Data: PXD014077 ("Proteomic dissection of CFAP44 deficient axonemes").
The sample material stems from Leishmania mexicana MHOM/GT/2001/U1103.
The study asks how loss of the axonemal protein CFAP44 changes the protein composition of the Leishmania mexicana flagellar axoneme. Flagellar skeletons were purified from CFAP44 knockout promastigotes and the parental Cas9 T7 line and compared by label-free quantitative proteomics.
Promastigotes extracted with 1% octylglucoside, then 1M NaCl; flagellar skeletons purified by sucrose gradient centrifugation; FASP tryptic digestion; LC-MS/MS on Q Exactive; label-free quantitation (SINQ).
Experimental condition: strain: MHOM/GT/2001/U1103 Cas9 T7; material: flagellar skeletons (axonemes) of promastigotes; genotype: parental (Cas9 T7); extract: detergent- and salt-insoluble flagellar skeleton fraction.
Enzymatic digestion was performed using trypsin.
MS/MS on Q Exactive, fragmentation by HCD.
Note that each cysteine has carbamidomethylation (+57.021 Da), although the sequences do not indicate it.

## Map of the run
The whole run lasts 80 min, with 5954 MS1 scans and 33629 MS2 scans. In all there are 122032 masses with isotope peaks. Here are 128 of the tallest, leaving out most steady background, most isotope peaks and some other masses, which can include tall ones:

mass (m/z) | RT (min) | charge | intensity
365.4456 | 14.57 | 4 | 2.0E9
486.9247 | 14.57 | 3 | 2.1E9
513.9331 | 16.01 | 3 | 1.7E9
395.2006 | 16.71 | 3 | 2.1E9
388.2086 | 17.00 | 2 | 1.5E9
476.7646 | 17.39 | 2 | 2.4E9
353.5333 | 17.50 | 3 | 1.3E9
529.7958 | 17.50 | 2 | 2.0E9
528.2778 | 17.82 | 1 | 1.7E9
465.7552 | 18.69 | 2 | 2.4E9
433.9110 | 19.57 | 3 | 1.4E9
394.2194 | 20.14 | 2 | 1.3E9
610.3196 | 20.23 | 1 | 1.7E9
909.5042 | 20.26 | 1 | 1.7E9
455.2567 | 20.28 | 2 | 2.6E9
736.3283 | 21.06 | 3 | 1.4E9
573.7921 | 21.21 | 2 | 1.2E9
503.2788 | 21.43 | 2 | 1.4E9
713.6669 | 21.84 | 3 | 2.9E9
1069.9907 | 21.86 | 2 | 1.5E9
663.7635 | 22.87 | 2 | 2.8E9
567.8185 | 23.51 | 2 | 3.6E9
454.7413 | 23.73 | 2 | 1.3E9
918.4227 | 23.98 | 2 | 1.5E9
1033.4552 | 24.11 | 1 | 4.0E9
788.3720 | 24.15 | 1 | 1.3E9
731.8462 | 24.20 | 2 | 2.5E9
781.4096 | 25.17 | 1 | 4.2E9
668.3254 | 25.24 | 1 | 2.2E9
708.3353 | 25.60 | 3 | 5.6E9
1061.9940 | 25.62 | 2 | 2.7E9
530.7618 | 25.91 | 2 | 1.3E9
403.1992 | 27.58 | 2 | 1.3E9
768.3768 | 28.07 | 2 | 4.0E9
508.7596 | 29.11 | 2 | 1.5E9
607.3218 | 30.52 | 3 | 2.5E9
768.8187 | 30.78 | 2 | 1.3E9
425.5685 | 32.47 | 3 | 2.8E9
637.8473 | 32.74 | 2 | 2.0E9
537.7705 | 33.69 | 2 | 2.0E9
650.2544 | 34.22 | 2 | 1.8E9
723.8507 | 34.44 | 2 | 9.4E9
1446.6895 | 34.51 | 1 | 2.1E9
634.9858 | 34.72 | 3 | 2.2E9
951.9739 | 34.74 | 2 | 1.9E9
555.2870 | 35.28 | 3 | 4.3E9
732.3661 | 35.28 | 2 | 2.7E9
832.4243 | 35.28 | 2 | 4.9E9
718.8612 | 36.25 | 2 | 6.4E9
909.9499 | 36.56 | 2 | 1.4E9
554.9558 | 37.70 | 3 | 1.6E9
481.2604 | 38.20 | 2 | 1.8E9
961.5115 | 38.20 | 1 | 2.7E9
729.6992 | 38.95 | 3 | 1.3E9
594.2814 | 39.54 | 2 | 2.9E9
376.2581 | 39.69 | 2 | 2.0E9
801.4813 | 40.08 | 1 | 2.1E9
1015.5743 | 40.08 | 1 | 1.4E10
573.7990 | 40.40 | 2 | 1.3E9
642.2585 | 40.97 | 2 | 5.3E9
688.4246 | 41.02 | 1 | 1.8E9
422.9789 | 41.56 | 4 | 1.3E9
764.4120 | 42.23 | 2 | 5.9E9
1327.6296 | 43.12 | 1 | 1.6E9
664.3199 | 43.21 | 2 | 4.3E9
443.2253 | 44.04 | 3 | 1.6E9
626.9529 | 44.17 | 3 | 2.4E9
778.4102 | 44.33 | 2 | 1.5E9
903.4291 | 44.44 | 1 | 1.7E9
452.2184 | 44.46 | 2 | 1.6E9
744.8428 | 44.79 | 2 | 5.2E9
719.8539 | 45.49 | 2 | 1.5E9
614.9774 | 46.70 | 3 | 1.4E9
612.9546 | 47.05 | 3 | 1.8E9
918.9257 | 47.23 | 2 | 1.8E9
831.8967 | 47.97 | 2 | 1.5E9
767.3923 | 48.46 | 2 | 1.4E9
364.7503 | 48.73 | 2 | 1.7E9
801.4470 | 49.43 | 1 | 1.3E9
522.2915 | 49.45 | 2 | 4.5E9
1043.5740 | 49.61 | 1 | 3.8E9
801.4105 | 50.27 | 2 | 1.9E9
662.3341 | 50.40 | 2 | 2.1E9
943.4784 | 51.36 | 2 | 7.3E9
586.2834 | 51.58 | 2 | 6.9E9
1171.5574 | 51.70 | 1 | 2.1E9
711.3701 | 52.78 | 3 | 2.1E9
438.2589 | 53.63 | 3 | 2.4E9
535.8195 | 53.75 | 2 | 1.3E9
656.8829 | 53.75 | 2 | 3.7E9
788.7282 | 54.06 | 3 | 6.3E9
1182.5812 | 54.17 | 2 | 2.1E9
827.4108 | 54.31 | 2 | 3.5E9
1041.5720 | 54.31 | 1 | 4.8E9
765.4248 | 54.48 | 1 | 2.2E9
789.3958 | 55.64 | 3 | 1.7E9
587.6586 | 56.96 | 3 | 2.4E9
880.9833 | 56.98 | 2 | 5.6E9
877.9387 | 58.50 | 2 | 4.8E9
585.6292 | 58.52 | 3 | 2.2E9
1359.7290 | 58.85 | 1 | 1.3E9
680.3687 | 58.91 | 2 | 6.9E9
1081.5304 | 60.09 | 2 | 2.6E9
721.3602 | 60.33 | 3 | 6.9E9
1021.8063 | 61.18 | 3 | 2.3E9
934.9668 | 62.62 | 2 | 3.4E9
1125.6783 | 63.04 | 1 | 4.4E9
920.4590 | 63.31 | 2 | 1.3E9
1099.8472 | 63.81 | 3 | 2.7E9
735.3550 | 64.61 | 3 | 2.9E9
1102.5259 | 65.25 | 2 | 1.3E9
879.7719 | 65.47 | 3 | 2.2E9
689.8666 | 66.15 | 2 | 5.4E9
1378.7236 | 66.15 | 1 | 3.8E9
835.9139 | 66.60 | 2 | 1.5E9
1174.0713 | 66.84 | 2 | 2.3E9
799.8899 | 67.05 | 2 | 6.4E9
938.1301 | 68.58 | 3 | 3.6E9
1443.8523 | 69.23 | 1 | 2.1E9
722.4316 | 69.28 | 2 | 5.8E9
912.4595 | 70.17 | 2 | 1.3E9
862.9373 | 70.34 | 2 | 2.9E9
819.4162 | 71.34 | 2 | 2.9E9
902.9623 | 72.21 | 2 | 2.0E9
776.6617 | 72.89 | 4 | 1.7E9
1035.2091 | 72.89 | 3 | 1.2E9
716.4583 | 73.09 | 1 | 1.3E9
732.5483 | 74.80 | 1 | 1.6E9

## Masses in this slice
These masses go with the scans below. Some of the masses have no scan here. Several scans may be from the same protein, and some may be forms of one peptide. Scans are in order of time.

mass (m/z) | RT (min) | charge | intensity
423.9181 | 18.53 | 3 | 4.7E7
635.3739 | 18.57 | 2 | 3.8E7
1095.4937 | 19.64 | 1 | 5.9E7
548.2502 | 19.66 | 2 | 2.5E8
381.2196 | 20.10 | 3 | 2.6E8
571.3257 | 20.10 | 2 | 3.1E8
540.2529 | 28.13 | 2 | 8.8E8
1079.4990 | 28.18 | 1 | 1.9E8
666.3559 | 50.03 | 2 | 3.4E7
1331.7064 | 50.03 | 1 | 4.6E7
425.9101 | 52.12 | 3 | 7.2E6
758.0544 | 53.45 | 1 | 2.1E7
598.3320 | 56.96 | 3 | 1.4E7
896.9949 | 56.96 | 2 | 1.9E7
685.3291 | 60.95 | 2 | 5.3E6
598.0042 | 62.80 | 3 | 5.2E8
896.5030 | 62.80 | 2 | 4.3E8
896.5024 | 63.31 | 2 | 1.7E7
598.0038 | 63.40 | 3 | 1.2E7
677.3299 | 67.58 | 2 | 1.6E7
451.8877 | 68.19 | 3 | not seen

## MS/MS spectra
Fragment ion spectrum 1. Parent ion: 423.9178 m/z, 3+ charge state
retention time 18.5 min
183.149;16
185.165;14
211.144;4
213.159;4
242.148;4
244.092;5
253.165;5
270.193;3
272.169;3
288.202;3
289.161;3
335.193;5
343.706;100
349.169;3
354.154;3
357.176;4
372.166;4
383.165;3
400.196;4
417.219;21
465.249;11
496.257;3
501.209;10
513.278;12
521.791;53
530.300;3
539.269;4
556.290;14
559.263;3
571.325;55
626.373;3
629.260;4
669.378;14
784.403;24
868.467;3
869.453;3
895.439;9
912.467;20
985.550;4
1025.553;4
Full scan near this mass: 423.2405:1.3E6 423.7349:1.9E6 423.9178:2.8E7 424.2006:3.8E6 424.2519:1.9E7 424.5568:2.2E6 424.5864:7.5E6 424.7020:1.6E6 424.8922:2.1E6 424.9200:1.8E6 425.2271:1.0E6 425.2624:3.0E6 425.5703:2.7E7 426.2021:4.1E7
Ions assigned: 289.161: y2 +NR; 417.219: y3 +Q; 343.706: y5^2 +LR; 465.249: y7^2 +QD; 521.791: y8^2 +L; 571.325: y9^2 +V; 400.196: y3-NH3; 556.290: y4-NH3; 669.378: y5-NH3; 335.193: y5-NH3^2; 784.403: y6-NH3; 912.467: y7-NH3; 1025.553: y8-NH3; 513.278: y8-NH3^2; 211.144: b2-NH3; 185.165: int. VL-CO; 213.159: int. VL; 242.148: int. LQ; 244.092: int. QD; 270.193: int. LR; 357.176: int. LQD
Best candidate: KVLQDLRQNR
Confidence in the match: very strong
Protein: Paraflagellar rod protein 1D (LMXM_08_29_1760, E9ALP7)

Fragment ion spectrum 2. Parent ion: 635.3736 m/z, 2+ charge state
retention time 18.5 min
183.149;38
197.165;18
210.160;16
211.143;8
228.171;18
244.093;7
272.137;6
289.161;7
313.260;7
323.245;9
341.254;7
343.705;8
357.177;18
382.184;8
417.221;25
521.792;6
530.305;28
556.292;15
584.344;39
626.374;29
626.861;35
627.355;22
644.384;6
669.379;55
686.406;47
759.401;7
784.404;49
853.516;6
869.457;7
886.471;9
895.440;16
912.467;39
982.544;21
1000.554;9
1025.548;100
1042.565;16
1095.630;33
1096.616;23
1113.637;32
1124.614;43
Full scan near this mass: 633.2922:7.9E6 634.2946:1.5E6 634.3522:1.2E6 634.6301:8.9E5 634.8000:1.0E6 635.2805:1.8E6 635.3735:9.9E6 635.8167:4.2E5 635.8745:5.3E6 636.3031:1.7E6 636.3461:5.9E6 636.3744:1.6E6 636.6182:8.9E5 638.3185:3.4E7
The same neutral mass as scan 1, at another charge and at about the same time. Recurring here: scan 1's y2, y3, y5^2 and y8^2.
Ions assigned: 289.161: y2 +NR; 417.221: y3 +Q; 686.406: y5 +LR; 343.705: y5^2; 1042.565: y8 +LQD; 521.792: y8^2; 228.171: b2 +KV; 341.254: b3 +L; 584.344: b5 +QD; 853.516: b7 +LR; 1095.630: b9 +QN; 272.137: y2-NH3; 556.292: y4-NH3; 669.379: y5-NH3; 784.404: y6-NH3; 912.467: y7-NH3; 1025.548: y8-NH3; 1124.614: y9-NH3; 210.160: b2-H2O; 211.143: b2-NH3; 323.245: b3-H2O; 313.260: a3; 626.374: precursor-H2O^2; 626.861: precursor-NH3^2; 244.093: int. QD; 357.177: int. LQD
Best candidate: KVLQDLRQNR
Confidence in the match: very strong
Protein: Paraflagellar rod protein 1D (LMXM_08_29_1760, E9ALP7)

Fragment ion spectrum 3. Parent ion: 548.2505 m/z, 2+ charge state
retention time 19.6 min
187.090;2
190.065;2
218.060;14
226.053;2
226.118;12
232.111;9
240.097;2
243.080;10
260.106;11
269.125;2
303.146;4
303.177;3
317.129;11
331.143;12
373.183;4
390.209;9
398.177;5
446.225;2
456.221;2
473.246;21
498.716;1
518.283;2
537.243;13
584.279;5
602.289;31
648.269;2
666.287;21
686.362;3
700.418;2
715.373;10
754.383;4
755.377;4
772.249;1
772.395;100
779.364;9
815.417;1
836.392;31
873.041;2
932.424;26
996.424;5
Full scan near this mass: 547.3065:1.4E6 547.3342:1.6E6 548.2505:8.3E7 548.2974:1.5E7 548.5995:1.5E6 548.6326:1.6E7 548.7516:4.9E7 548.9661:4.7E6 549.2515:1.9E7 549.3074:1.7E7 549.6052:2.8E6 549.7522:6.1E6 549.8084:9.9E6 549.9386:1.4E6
Ions assigned: 303.177: y2 +QR; 390.209: y3 +S; 537.243: y4 +M[Oxidation]; 269.125: y4^2; 666.287: y5 +E; 779.364: y6 +L; 836.392: y7 +G; 996.424: y8 +C; 498.716: y8^2; 260.106: b2 +VC; 317.129: b3 +G; 373.183: y3-NH3; 473.246: y4-CH4SO; 602.289: y5-CH4SO; 648.269: y5-H2O; 715.373: y6-CH4SO; 772.395: y7-CH4SO; 932.424: y8-CH4SO; 232.111: a2; 331.143: int. CGL
Best candidate: VCGLEM[Oxidation]SQR
Confidence in the match: very strong
Protein: Paraflagellar rod protein 1D (LMXM_08_29_1760, E9ALP7)

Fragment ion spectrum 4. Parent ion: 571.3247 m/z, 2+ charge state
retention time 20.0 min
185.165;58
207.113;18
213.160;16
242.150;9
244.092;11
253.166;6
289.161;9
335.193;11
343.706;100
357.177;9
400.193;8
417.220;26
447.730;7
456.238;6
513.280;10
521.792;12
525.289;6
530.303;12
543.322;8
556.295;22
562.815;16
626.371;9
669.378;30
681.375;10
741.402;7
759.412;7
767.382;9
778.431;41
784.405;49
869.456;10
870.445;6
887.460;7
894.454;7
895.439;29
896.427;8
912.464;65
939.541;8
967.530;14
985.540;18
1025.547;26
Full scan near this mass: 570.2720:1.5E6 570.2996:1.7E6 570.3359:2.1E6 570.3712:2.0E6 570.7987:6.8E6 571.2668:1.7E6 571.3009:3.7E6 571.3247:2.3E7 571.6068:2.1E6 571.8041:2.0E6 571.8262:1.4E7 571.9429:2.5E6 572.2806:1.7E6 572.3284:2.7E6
Against scan 1, this peptide measures about 128.10 Da lighter. Recurring here: that scan's y2, y3, y5^2 and y8^2.
Ions assigned: 289.161: y2 +NR; 417.220: y3 +Q; 343.706: y5^2 +LR; 521.792: y8^2 +LQD; 213.160: b2 +VL; 967.530: b8; 400.193: y3-NH3; 556.295: y4-NH3; 669.378: y5-NH3; 335.193: y5-NH3^2; 784.405: y6-NH3; 912.464: y7-NH3; 1025.547: y8-NH3; 513.280: y8-NH3^2; 185.165: a2; 939.541: a8; 562.815: precursor-NH3^2; 242.150: int. LQ; 244.092: int. QD; 357.177: int. LQD
Best candidate: VLQDLRQNR
Confidence in the match: very strong
Protein: Paraflagellar rod protein 1D (LMXM_08_29_1760, E9ALP7)

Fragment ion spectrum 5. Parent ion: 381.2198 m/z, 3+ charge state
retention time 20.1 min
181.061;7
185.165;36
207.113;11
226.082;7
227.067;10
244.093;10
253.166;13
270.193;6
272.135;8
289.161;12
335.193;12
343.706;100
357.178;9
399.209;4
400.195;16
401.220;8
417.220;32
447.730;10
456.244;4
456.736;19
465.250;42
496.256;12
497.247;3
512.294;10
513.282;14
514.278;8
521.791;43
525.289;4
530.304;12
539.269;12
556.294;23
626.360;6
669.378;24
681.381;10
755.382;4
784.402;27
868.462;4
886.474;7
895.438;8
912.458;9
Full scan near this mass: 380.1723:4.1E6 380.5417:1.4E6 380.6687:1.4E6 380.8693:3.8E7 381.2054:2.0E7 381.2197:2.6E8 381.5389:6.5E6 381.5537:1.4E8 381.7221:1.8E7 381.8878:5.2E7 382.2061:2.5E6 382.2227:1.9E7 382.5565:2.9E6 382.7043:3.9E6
Same neutral mass as scan 4, at another charge and at about the same time. Shared peaks include that scan's y2, y3, y5^2 and y8^2.
Ions assigned: 289.161: y2 +NR; 417.220: y3 +Q; 343.706: y5^2 +LR; 401.220: y6^2 +D; 465.250: y7^2 +Q; 521.791: y8^2 +L; 456.244: b4; 272.135: y2-NH3; 399.209: y3-H2O; 400.195: y3-NH3; 556.294: y4-NH3; 669.378: y5-NH3; 335.193: y5-NH3^2; 784.402: y6-NH3; 912.458: y7-NH3; 456.736: y7-NH3^2; 513.282: y8-NH3^2; 185.165: a2; 244.093: int. QD; 270.193: int. LR; 357.178: int. LQD; 512.294: int. LRQN
Best candidate: VLQDLRQNR
Confidence in the match: very strong
Protein: Paraflagellar rod protein 1D (LMXM_08_29_1760, E9ALP7)

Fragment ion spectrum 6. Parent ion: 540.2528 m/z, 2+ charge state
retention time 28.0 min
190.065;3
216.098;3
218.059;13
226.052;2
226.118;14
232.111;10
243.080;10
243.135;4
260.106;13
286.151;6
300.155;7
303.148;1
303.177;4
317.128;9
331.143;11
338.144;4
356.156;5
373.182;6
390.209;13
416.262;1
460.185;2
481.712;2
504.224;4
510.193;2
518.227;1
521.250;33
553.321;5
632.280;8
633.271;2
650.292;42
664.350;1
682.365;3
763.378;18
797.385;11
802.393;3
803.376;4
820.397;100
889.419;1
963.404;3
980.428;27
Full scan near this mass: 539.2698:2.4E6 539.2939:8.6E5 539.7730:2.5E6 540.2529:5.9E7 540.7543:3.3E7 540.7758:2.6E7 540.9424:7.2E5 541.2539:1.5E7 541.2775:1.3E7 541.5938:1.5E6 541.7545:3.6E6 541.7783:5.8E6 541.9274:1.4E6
Against scan 3, the neutral mass is about 16.00 Da lighter. Shared peaks include that scan's b2, b3, y2 and y3. Shifted by that mass: that scan's y4 to 521.250, y5 to 650.292, y6 to 763.378, y7 to 820.397, y8 to 980.428.
Ions assigned: 303.177: y2 +QR; 390.209: y3 +S; 521.250: y4 +M; 650.292: y5 +E; 763.378: y6 +L; 820.397: y7 +G; 980.428: y8 +C; 260.106: b2 +VC; 317.128: b3 +G; 286.151: y2-NH3; 373.182: y3-NH3; 504.224: y4-NH3; 632.280: y5-H2O; 633.271: y5-NH3; 802.393: y7-H2O; 803.376: y7-NH3; 963.404: y8-NH3; 481.712: y8-H2O^2; 232.111: a2; 190.065: int. CG-CO; 216.098: int. SQ; 218.059: int. CG; 243.135: int. LE; 300.155: int. GLE; 331.143: int. CGL; 460.185: int. CGLE
Best candidate: VCGLEMSQR
Confidence in the match: very strong
Protein: Paraflagellar rod protein 1D (LMXM_08_29_1760, E9ALP7)

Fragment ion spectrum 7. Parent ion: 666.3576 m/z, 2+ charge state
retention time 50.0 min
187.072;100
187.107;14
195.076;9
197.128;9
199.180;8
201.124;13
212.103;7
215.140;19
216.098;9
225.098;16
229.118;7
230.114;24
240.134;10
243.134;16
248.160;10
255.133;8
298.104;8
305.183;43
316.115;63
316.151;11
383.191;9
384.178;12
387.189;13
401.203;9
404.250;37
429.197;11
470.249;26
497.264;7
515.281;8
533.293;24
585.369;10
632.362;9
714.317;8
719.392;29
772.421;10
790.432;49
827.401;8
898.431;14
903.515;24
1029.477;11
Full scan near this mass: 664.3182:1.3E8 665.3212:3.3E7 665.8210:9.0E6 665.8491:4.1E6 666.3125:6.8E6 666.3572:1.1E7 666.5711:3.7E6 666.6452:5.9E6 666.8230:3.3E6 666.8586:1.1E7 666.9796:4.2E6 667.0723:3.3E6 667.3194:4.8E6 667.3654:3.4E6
Ions assigned: 248.160: y2 +TK; 305.183: y3 +G; 404.250: y4 +V; 533.293: y5 +E; 632.362: y6 +V; 719.392: y7 +S; 790.432: y8 +A; 903.515: y9 +L; 187.072: b2 +GE; 316.115: b3 +E; 429.197: b4 +L; 515.281: y5-H2O; 772.421: y8-H2O; 298.104: b3-H2O; 401.203: a4; 187.107: int. SV; 201.124: int. VE-CO; 215.140: int. EL-CO; 229.118: int. VE; 243.134: int. EL; 316.151: int. SVE; 387.189: int. ASVE
Best candidate: GEELLASVEVGTK
Confidence in the match: very strong
Protein: Paraflagellar rod protein 1D (LMXM_08_29_1760, E9ALP7)

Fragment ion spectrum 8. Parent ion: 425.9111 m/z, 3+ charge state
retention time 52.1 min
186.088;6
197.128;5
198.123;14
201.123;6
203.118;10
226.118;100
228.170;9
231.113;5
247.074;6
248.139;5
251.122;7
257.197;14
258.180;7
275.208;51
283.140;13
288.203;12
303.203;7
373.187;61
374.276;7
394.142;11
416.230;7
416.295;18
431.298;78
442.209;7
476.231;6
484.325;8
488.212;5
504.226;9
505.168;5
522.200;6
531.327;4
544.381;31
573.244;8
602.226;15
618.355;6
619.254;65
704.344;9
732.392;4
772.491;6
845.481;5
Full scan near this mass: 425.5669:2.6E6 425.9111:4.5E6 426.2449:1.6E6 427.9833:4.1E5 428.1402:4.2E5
Ions assigned: 275.208: y2 +KK; 374.276: y3 +V; 431.298: y4 +G; 544.381: y5 +I; 772.491: y7 +DI; 226.118: b2 +PQ; 373.187: b3 +F; 504.226: b4 +M; 619.254: b5 +D; 257.197: y2-H2O; 258.180: y2-NH3; 602.226: b5-NH3; 198.123: a2; 476.231: a4; 228.170: int. VK; 247.074: int. MD; 394.142: int. FMD; 522.200: int. QFMD
Best candidate: PQFMDIIGVKK
Confidence in the match: very strong
Protein: Paraflagellar rod protein 1D (LMXM_08_29_1760, E9ALP7)

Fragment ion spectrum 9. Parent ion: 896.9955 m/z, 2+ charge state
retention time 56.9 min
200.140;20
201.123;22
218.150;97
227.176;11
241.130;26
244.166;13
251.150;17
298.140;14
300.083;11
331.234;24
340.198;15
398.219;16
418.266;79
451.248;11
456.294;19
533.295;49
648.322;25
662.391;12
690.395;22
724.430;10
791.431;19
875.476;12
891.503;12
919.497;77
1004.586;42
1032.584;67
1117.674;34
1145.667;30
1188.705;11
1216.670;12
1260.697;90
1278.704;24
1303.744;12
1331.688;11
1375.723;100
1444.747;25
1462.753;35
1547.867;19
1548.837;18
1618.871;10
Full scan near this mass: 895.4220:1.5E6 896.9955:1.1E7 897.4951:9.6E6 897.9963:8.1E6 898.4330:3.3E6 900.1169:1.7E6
Ions assigned: 218.150: y2 +AK; 331.234: y3 +I; 418.266: y4 +S; 533.295: y5 +N[Deamidated]; 648.322: y6 +D; 456.294: b4; 690.395: b6 +SF; 919.497: b8 +TQ; 1032.584: b9 +L; 1145.667: b10 +I; 1260.697: b11 +D; 1375.723: b12 +N[Deamidated]; 1462.753: b13 +S; 200.140: y2-H2O; 201.123: y2-NH3; 241.130: b2-NH3; 340.198: b3-NH3; 451.248: b8-H2O^2; 1444.747: b13-H2O; 891.503: a8; 1004.586: a9; 1117.674: a10; 227.176: int. LI
Best candidate: TRVVSFTQLIDN[Deamidated]SIAK
Confidence in the match: very strong
Protein: Paraflagellar rod protein 1D (LMXM_08_29_1760, E9ALP7)

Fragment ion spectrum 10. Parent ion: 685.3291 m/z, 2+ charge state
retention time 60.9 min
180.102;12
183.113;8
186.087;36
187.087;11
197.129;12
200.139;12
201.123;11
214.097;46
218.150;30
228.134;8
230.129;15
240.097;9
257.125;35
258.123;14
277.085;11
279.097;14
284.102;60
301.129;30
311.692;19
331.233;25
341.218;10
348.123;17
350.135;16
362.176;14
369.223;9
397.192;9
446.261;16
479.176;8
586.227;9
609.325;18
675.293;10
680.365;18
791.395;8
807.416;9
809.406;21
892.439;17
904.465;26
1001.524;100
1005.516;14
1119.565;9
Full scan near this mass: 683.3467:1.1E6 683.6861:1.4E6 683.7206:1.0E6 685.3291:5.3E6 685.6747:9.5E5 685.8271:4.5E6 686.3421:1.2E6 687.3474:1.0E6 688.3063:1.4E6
Ions assigned: 218.150: y2 +AK; 331.233: y3 +L; 446.261: y4 +D; 609.325: y5 +Y; 680.365: y6 +A; 809.406: y7 +E; 301.129: b2 +WN; 200.139: y2-H2O; 201.123: y2-NH3; 791.395: y7-H2O; 892.439: y8-CH4SO; 1119.565: y10-CH4SO; 284.102: b2-NH3; 397.192: b3-NH3; 348.123: int. M[Oxidation]EA; 350.135: int. AYD; 479.176: int. EAYD
Best candidate: WNLM[Oxidation]EAYDLAK
Confidence in the match: very strong
Protein: Paraflagellar rod protein 1D (LMXM_08_29_1760, E9ALP7)
Probably co-isolated: NAALPPTMTIWR/2 at m/z 685.87, with 186.087: b2; 257.125: b3; 807.416: y6; 904.465: y7; 1001.524: y8

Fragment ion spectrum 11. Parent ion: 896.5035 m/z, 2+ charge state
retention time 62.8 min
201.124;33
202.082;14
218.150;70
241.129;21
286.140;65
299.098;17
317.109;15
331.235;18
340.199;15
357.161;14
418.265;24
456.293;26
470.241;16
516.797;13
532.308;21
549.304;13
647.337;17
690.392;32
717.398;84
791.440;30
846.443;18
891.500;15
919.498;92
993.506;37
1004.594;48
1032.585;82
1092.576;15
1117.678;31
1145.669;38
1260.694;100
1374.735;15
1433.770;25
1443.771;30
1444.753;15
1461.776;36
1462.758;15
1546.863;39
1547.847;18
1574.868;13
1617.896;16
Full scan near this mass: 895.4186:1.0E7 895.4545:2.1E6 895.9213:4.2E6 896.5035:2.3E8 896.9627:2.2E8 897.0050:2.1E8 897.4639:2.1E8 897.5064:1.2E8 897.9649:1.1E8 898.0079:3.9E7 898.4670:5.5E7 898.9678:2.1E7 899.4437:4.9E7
Against scan 9, the neutral mass is about 0.98 Da lighter. The peaks in common include that scan's b6, b8, b9, b10, b11, y2, y3 and y4. Moved by the same mass: that scan's b12 to 1374.735, b13 to 1461.776, y5 to 532.308, y6 to 647.337.
Ions assigned: 218.150: y2 +AK; 331.235: y3 +I; 418.265: y4 +S; 532.308: y5 +N; 647.337: y6 +D; 456.293: b4; 690.392: b6 +SF; 791.440: b7 +T; 919.498: b8 +Q; 1032.585: b9 +L; 516.797: b9^2; 1145.669: b10 +I; 1260.694: b11 +D; 1374.735: b12 +N; 1461.776: b13 +S; 1574.868: b14 +I; 201.124: y2-NH3; 241.129: b2-NH3; 340.199: b3-NH3; 1443.771: b13-H2O; 1444.753: b13-NH3; 891.500: a8; 1004.594: a9; 1117.678: a10; 1433.770: a13; 1546.863: a14; 202.082: int. NS; 299.098: int. DNS-H2O; 317.109: int. DNS
Best candidate: TRVVSFTQLIDNSIAK
Confidence in the match: very strong
Protein: Paraflagellar rod protein 1D (LMXM_08_29_1760, E9ALP7)

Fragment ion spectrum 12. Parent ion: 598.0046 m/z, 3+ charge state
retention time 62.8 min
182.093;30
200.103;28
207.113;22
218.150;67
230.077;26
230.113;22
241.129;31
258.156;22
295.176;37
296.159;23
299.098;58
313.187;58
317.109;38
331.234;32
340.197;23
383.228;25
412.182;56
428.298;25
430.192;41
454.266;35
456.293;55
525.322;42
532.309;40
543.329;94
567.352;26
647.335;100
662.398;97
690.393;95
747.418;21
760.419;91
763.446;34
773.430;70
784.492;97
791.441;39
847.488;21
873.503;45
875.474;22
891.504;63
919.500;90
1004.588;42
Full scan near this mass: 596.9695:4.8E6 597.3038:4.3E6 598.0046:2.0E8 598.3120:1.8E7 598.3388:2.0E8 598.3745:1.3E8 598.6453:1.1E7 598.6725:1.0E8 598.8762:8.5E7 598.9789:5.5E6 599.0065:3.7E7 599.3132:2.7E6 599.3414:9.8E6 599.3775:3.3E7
Same neutral mass as scan 11, at another charge and at about the same time. Recurring here: that scan's b4, b6, b7, b8, y2, y3, y5 and y6.
Ions assigned: 218.150: y2 +AK; 331.234: y3 +I; 532.309: y5 +NS; 647.335: y6 +D; 760.419: y7 +I; 873.503: y8 +L; 258.156: b2 +TR; 456.293: b4 +VV; 543.329: b5 +S; 690.393: b6 +F; 791.441: b7 +T; 919.500: b8 +Q; 241.129: b2-NH3; 340.197: b3-NH3; 773.430: b7-H2O; 428.298: a4; 662.398: a6; 763.446: a7; 891.504: a8; 230.077: int. DN; 230.113: int. TQ; 299.098: int. DNS-H2O; 317.109: int. DNS; 430.192: int. IDNS
Best candidate: TRVVSFTQLIDNSIAK
Confidence in the match: very strong
Protein: Paraflagellar rod protein 1D (LMXM_08_29_1760, E9ALP7)

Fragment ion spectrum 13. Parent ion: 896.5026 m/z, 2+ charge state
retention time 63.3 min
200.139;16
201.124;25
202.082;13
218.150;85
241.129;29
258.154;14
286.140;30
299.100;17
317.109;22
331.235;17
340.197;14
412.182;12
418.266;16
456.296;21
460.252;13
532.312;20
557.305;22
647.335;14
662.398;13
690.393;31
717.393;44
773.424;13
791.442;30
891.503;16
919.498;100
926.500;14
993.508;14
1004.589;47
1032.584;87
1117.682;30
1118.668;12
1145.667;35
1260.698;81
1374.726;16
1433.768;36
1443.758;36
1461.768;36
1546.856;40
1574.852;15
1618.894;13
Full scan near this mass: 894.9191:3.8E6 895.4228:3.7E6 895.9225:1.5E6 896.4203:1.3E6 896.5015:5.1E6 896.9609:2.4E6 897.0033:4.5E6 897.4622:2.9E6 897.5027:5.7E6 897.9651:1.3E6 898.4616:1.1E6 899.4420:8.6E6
Same neutral mass as scan 12, at another charge. Shared peaks include scan 12's b4, b6, b7, b8, y2, y3, y5 and y6.
Ions assigned: 218.150: y2 +AK; 331.235: y3 +I; 418.266: y4 +S; 532.312: y5 +N; 647.335: y6 +D; 258.154: b2 +TR; 456.296: b4 +VV; 690.393: b6 +SF; 791.442: b7 +T; 919.498: b8 +Q; 460.252: b8^2; 1032.584: b9 +L; 1145.667: b10 +I; 1260.698: b11 +D; 1374.726: b12 +N; 1461.768: b13 +S; 1574.852: b14 +I; 200.139: y2-H2O; 201.124: y2-NH3; 241.129: b2-NH3; 340.197: b3-NH3; 773.424: b7-H2O; 1443.758: b13-H2O; 662.398: a6; 891.503: a8; 1004.589: a9; 1433.768: a13; 1546.856: a14; 202.082: int. NS; 299.100: int. DNS-H2O; 317.109: int. DNS
Best candidate: TRVVSFTQLIDNSIAK
Confidence in the match: very strong
Protein: Paraflagellar rod protein 1D (LMXM_08_29_1760, E9ALP7)

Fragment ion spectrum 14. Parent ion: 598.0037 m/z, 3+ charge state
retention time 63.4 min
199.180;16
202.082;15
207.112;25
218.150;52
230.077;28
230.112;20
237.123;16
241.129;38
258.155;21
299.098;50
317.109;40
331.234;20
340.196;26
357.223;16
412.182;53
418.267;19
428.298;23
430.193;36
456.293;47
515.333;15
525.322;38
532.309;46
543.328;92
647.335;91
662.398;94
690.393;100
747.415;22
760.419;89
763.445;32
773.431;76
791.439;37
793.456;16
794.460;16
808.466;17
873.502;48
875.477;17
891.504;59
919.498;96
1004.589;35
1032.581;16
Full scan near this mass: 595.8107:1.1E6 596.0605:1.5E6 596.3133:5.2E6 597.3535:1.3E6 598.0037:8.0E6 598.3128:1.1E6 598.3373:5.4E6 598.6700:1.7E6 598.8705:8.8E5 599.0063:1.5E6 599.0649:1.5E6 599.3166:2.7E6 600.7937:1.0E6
The same neutral mass as scan 13, in a different charge state and at about the same time. Shared peaks include that scan's b7, b8, b9, y2, y3, y4, y5 and y6.
Ions assigned: 218.150: y2 +AK; 331.234: y3 +I; 418.267: y4 +S; 532.309: y5 +N; 647.335: y6 +D; 760.419: y7 +I; 873.502: y8 +L; 258.155: b2 +TR; 357.223: b3 +V; 456.293: b4 +V; 543.328: b5 +S; 690.393: b6 +F; 791.439: b7 +T; 919.498: b8 +Q; 1032.581: b9 +L; 241.129: b2-NH3; 340.196: b3-NH3; 773.431: b7-H2O; 428.298: a4; 515.333: a5; 662.398: a6; 763.445: a7; 891.504: a8; 1004.589: a9; 202.082: int. NS; 230.077: int. DN; 230.112: int. TQ; 299.098: int. DNS-H2O; 317.109: int. DNS; 430.193: int. IDNS
Best candidate: TRVVSFTQLIDNSIAK
Confidence in the match: very strong
Protein: Paraflagellar rod protein 1D (LMXM_08_29_1760, E9ALP7)

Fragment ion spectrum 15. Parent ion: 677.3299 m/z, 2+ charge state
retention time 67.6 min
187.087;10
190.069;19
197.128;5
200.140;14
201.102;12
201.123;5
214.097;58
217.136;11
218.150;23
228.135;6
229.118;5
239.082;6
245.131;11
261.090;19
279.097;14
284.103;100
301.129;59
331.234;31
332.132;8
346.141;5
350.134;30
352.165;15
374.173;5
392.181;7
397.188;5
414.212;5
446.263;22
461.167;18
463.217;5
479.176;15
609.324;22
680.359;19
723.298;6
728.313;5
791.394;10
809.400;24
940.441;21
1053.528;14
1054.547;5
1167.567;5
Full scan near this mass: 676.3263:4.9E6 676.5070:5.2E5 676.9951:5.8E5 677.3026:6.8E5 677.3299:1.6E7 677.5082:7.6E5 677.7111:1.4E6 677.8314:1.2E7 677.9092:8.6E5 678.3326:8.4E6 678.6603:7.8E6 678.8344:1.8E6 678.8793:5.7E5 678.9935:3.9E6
Compared with scan 10, the neutral mass is about 16.00 Da lighter. Recurring here: that scan's b2, y2, y3, y4, y5, y6 and y7.
Ions assigned: 218.150: y2 +AK; 331.234: y3 +L; 446.263: y4 +D; 609.324: y5 +Y; 680.359: y6 +A; 809.400: y7 +E; 940.441: y8 +M; 1053.528: y9 +L; 1167.567: y10 +N; 301.129: b2 +WN; 414.212: b3 +L; 200.140: y2-H2O; 201.123: y2-NH3; 791.394: y7-H2O; 284.103: b2-NH3; 397.188: b3-NH3; 728.313: b6-NH3; 217.136: int. LM-CO; 228.135: int. NL; 229.118: int. DL; 245.131: int. LM; 261.090: int. ME; 279.097: int. YD; 350.134: int. AYD; 374.173: int. LME; 392.181: int. YDL; 463.217: int. AYDL; 479.176: int. EAYD
Best candidate: WNLMEAYDLAK
Confidence in the match: very strong
Protein: Paraflagellar rod protein 1D (LMXM_08_29_1760, E9ALP7)

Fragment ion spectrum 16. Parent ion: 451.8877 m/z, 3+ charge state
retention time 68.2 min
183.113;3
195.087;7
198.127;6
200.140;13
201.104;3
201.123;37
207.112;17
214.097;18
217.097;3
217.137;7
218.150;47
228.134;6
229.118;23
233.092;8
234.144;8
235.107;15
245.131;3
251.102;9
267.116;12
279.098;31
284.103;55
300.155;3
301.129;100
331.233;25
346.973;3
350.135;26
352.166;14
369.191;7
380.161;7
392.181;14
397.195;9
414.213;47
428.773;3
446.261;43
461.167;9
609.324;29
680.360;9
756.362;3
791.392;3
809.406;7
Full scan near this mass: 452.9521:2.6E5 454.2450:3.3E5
Same neutral mass as scan 15, in a different charge state. Shared peaks include that scan's b2, b3, y2, y3, y4, y5, y6 and y7.
Ions assigned: 218.150: y2 +AK; 331.233: y3 +L; 446.261: y4 +D; 609.324: y5 +Y; 680.360: y6 +A; 809.406: y7 +E; 301.129: b2 +WN; 414.213: b3 +L; 200.140: y2-H2O; 201.123: y2-NH3; 791.392: y7-H2O; 284.103: b2-NH3; 207.112: int. AY-CO; 217.137: int. LM-CO; 228.134: int. NL; 229.118: int. DL; 235.107: int. AY; 245.131: int. LM; 251.102: int. YD-CO; 279.098: int. YD; 300.155: int. DLA; 350.135: int. AYD; 392.181: int. YDL
Best candidate: WNLMEAYDLAK
Confidence in the match: very strong
Protein: Paraflagellar rod protein 1D (LMXM_08_29_1760, E9ALP7)

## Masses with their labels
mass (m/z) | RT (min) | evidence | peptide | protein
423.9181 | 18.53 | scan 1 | KVLQDLRQNR | Paraflagellar rod protein 1D (E9ALP7)
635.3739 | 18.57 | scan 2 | KVLQDLRQNR | Paraflagellar rod protein 1D (E9ALP7)
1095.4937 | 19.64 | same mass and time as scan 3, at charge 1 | VCGLEM[Oxidation]SQR | Paraflagellar rod protein 1D (E9ALP7)
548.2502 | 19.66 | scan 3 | VCGLEM[Oxidation]SQR | Paraflagellar rod protein 1D (E9ALP7)
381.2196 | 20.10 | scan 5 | VLQDLRQNR | Paraflagellar rod protein 1D (E9ALP7)
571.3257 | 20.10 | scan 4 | VLQDLRQNR | Paraflagellar rod protein 1D (E9ALP7)
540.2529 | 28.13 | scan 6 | VCGLEMSQR | Paraflagellar rod protein 1D (E9ALP7)
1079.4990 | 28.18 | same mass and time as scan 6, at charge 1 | VCGLEMSQR | Paraflagellar rod protein 1D (E9ALP7)
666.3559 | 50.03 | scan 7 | GEELLASVEVGTK | Paraflagellar rod protein 1D (E9ALP7)
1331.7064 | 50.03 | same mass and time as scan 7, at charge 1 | GEELLASVEVGTK | Paraflagellar rod protein 1D (E9ALP7)
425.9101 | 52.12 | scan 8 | PQFMDIIGVKK | Paraflagellar rod protein 1D (E9ALP7)
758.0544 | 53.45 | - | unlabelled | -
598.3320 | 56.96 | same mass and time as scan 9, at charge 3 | TRVVSFTQLIDN[Deamidated]SIAK | Paraflagellar rod protein 1D (E9ALP7)
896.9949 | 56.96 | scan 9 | TRVVSFTQLIDN[Deamidated]SIAK | Paraflagellar rod protein 1D (E9ALP7)
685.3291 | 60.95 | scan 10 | WNLM[Oxidation]EAYDLAK | Paraflagellar rod protein 1D (E9ALP7)
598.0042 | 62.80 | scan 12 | TRVVSFTQLIDNSIAK | Paraflagellar rod protein 1D (E9ALP7)
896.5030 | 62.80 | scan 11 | TRVVSFTQLIDNSIAK | Paraflagellar rod protein 1D (E9ALP7)
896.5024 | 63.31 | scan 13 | TRVVSFTQLIDNSIAK | Paraflagellar rod protein 1D (E9ALP7)
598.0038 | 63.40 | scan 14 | TRVVSFTQLIDNSIAK | Paraflagellar rod protein 1D (E9ALP7)
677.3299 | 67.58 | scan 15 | WNLMEAYDLAK | Paraflagellar rod protein 1D (E9ALP7)
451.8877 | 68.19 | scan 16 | WNLMEAYDLAK | Paraflagellar rod protein 1D (E9ALP7)

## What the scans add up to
- Scans 1, 2, 3, 4, 5, 6, 7, 8, 9, 10, 11, 12, 13, 14, 15 and 16: 7 peptides of Paraflagellar rod protein 1D (LMXM_08_29_1760, E9ALP7). These scans cover residues 57-80, 84-92, 101-120 and 123-138 of its 595 residues.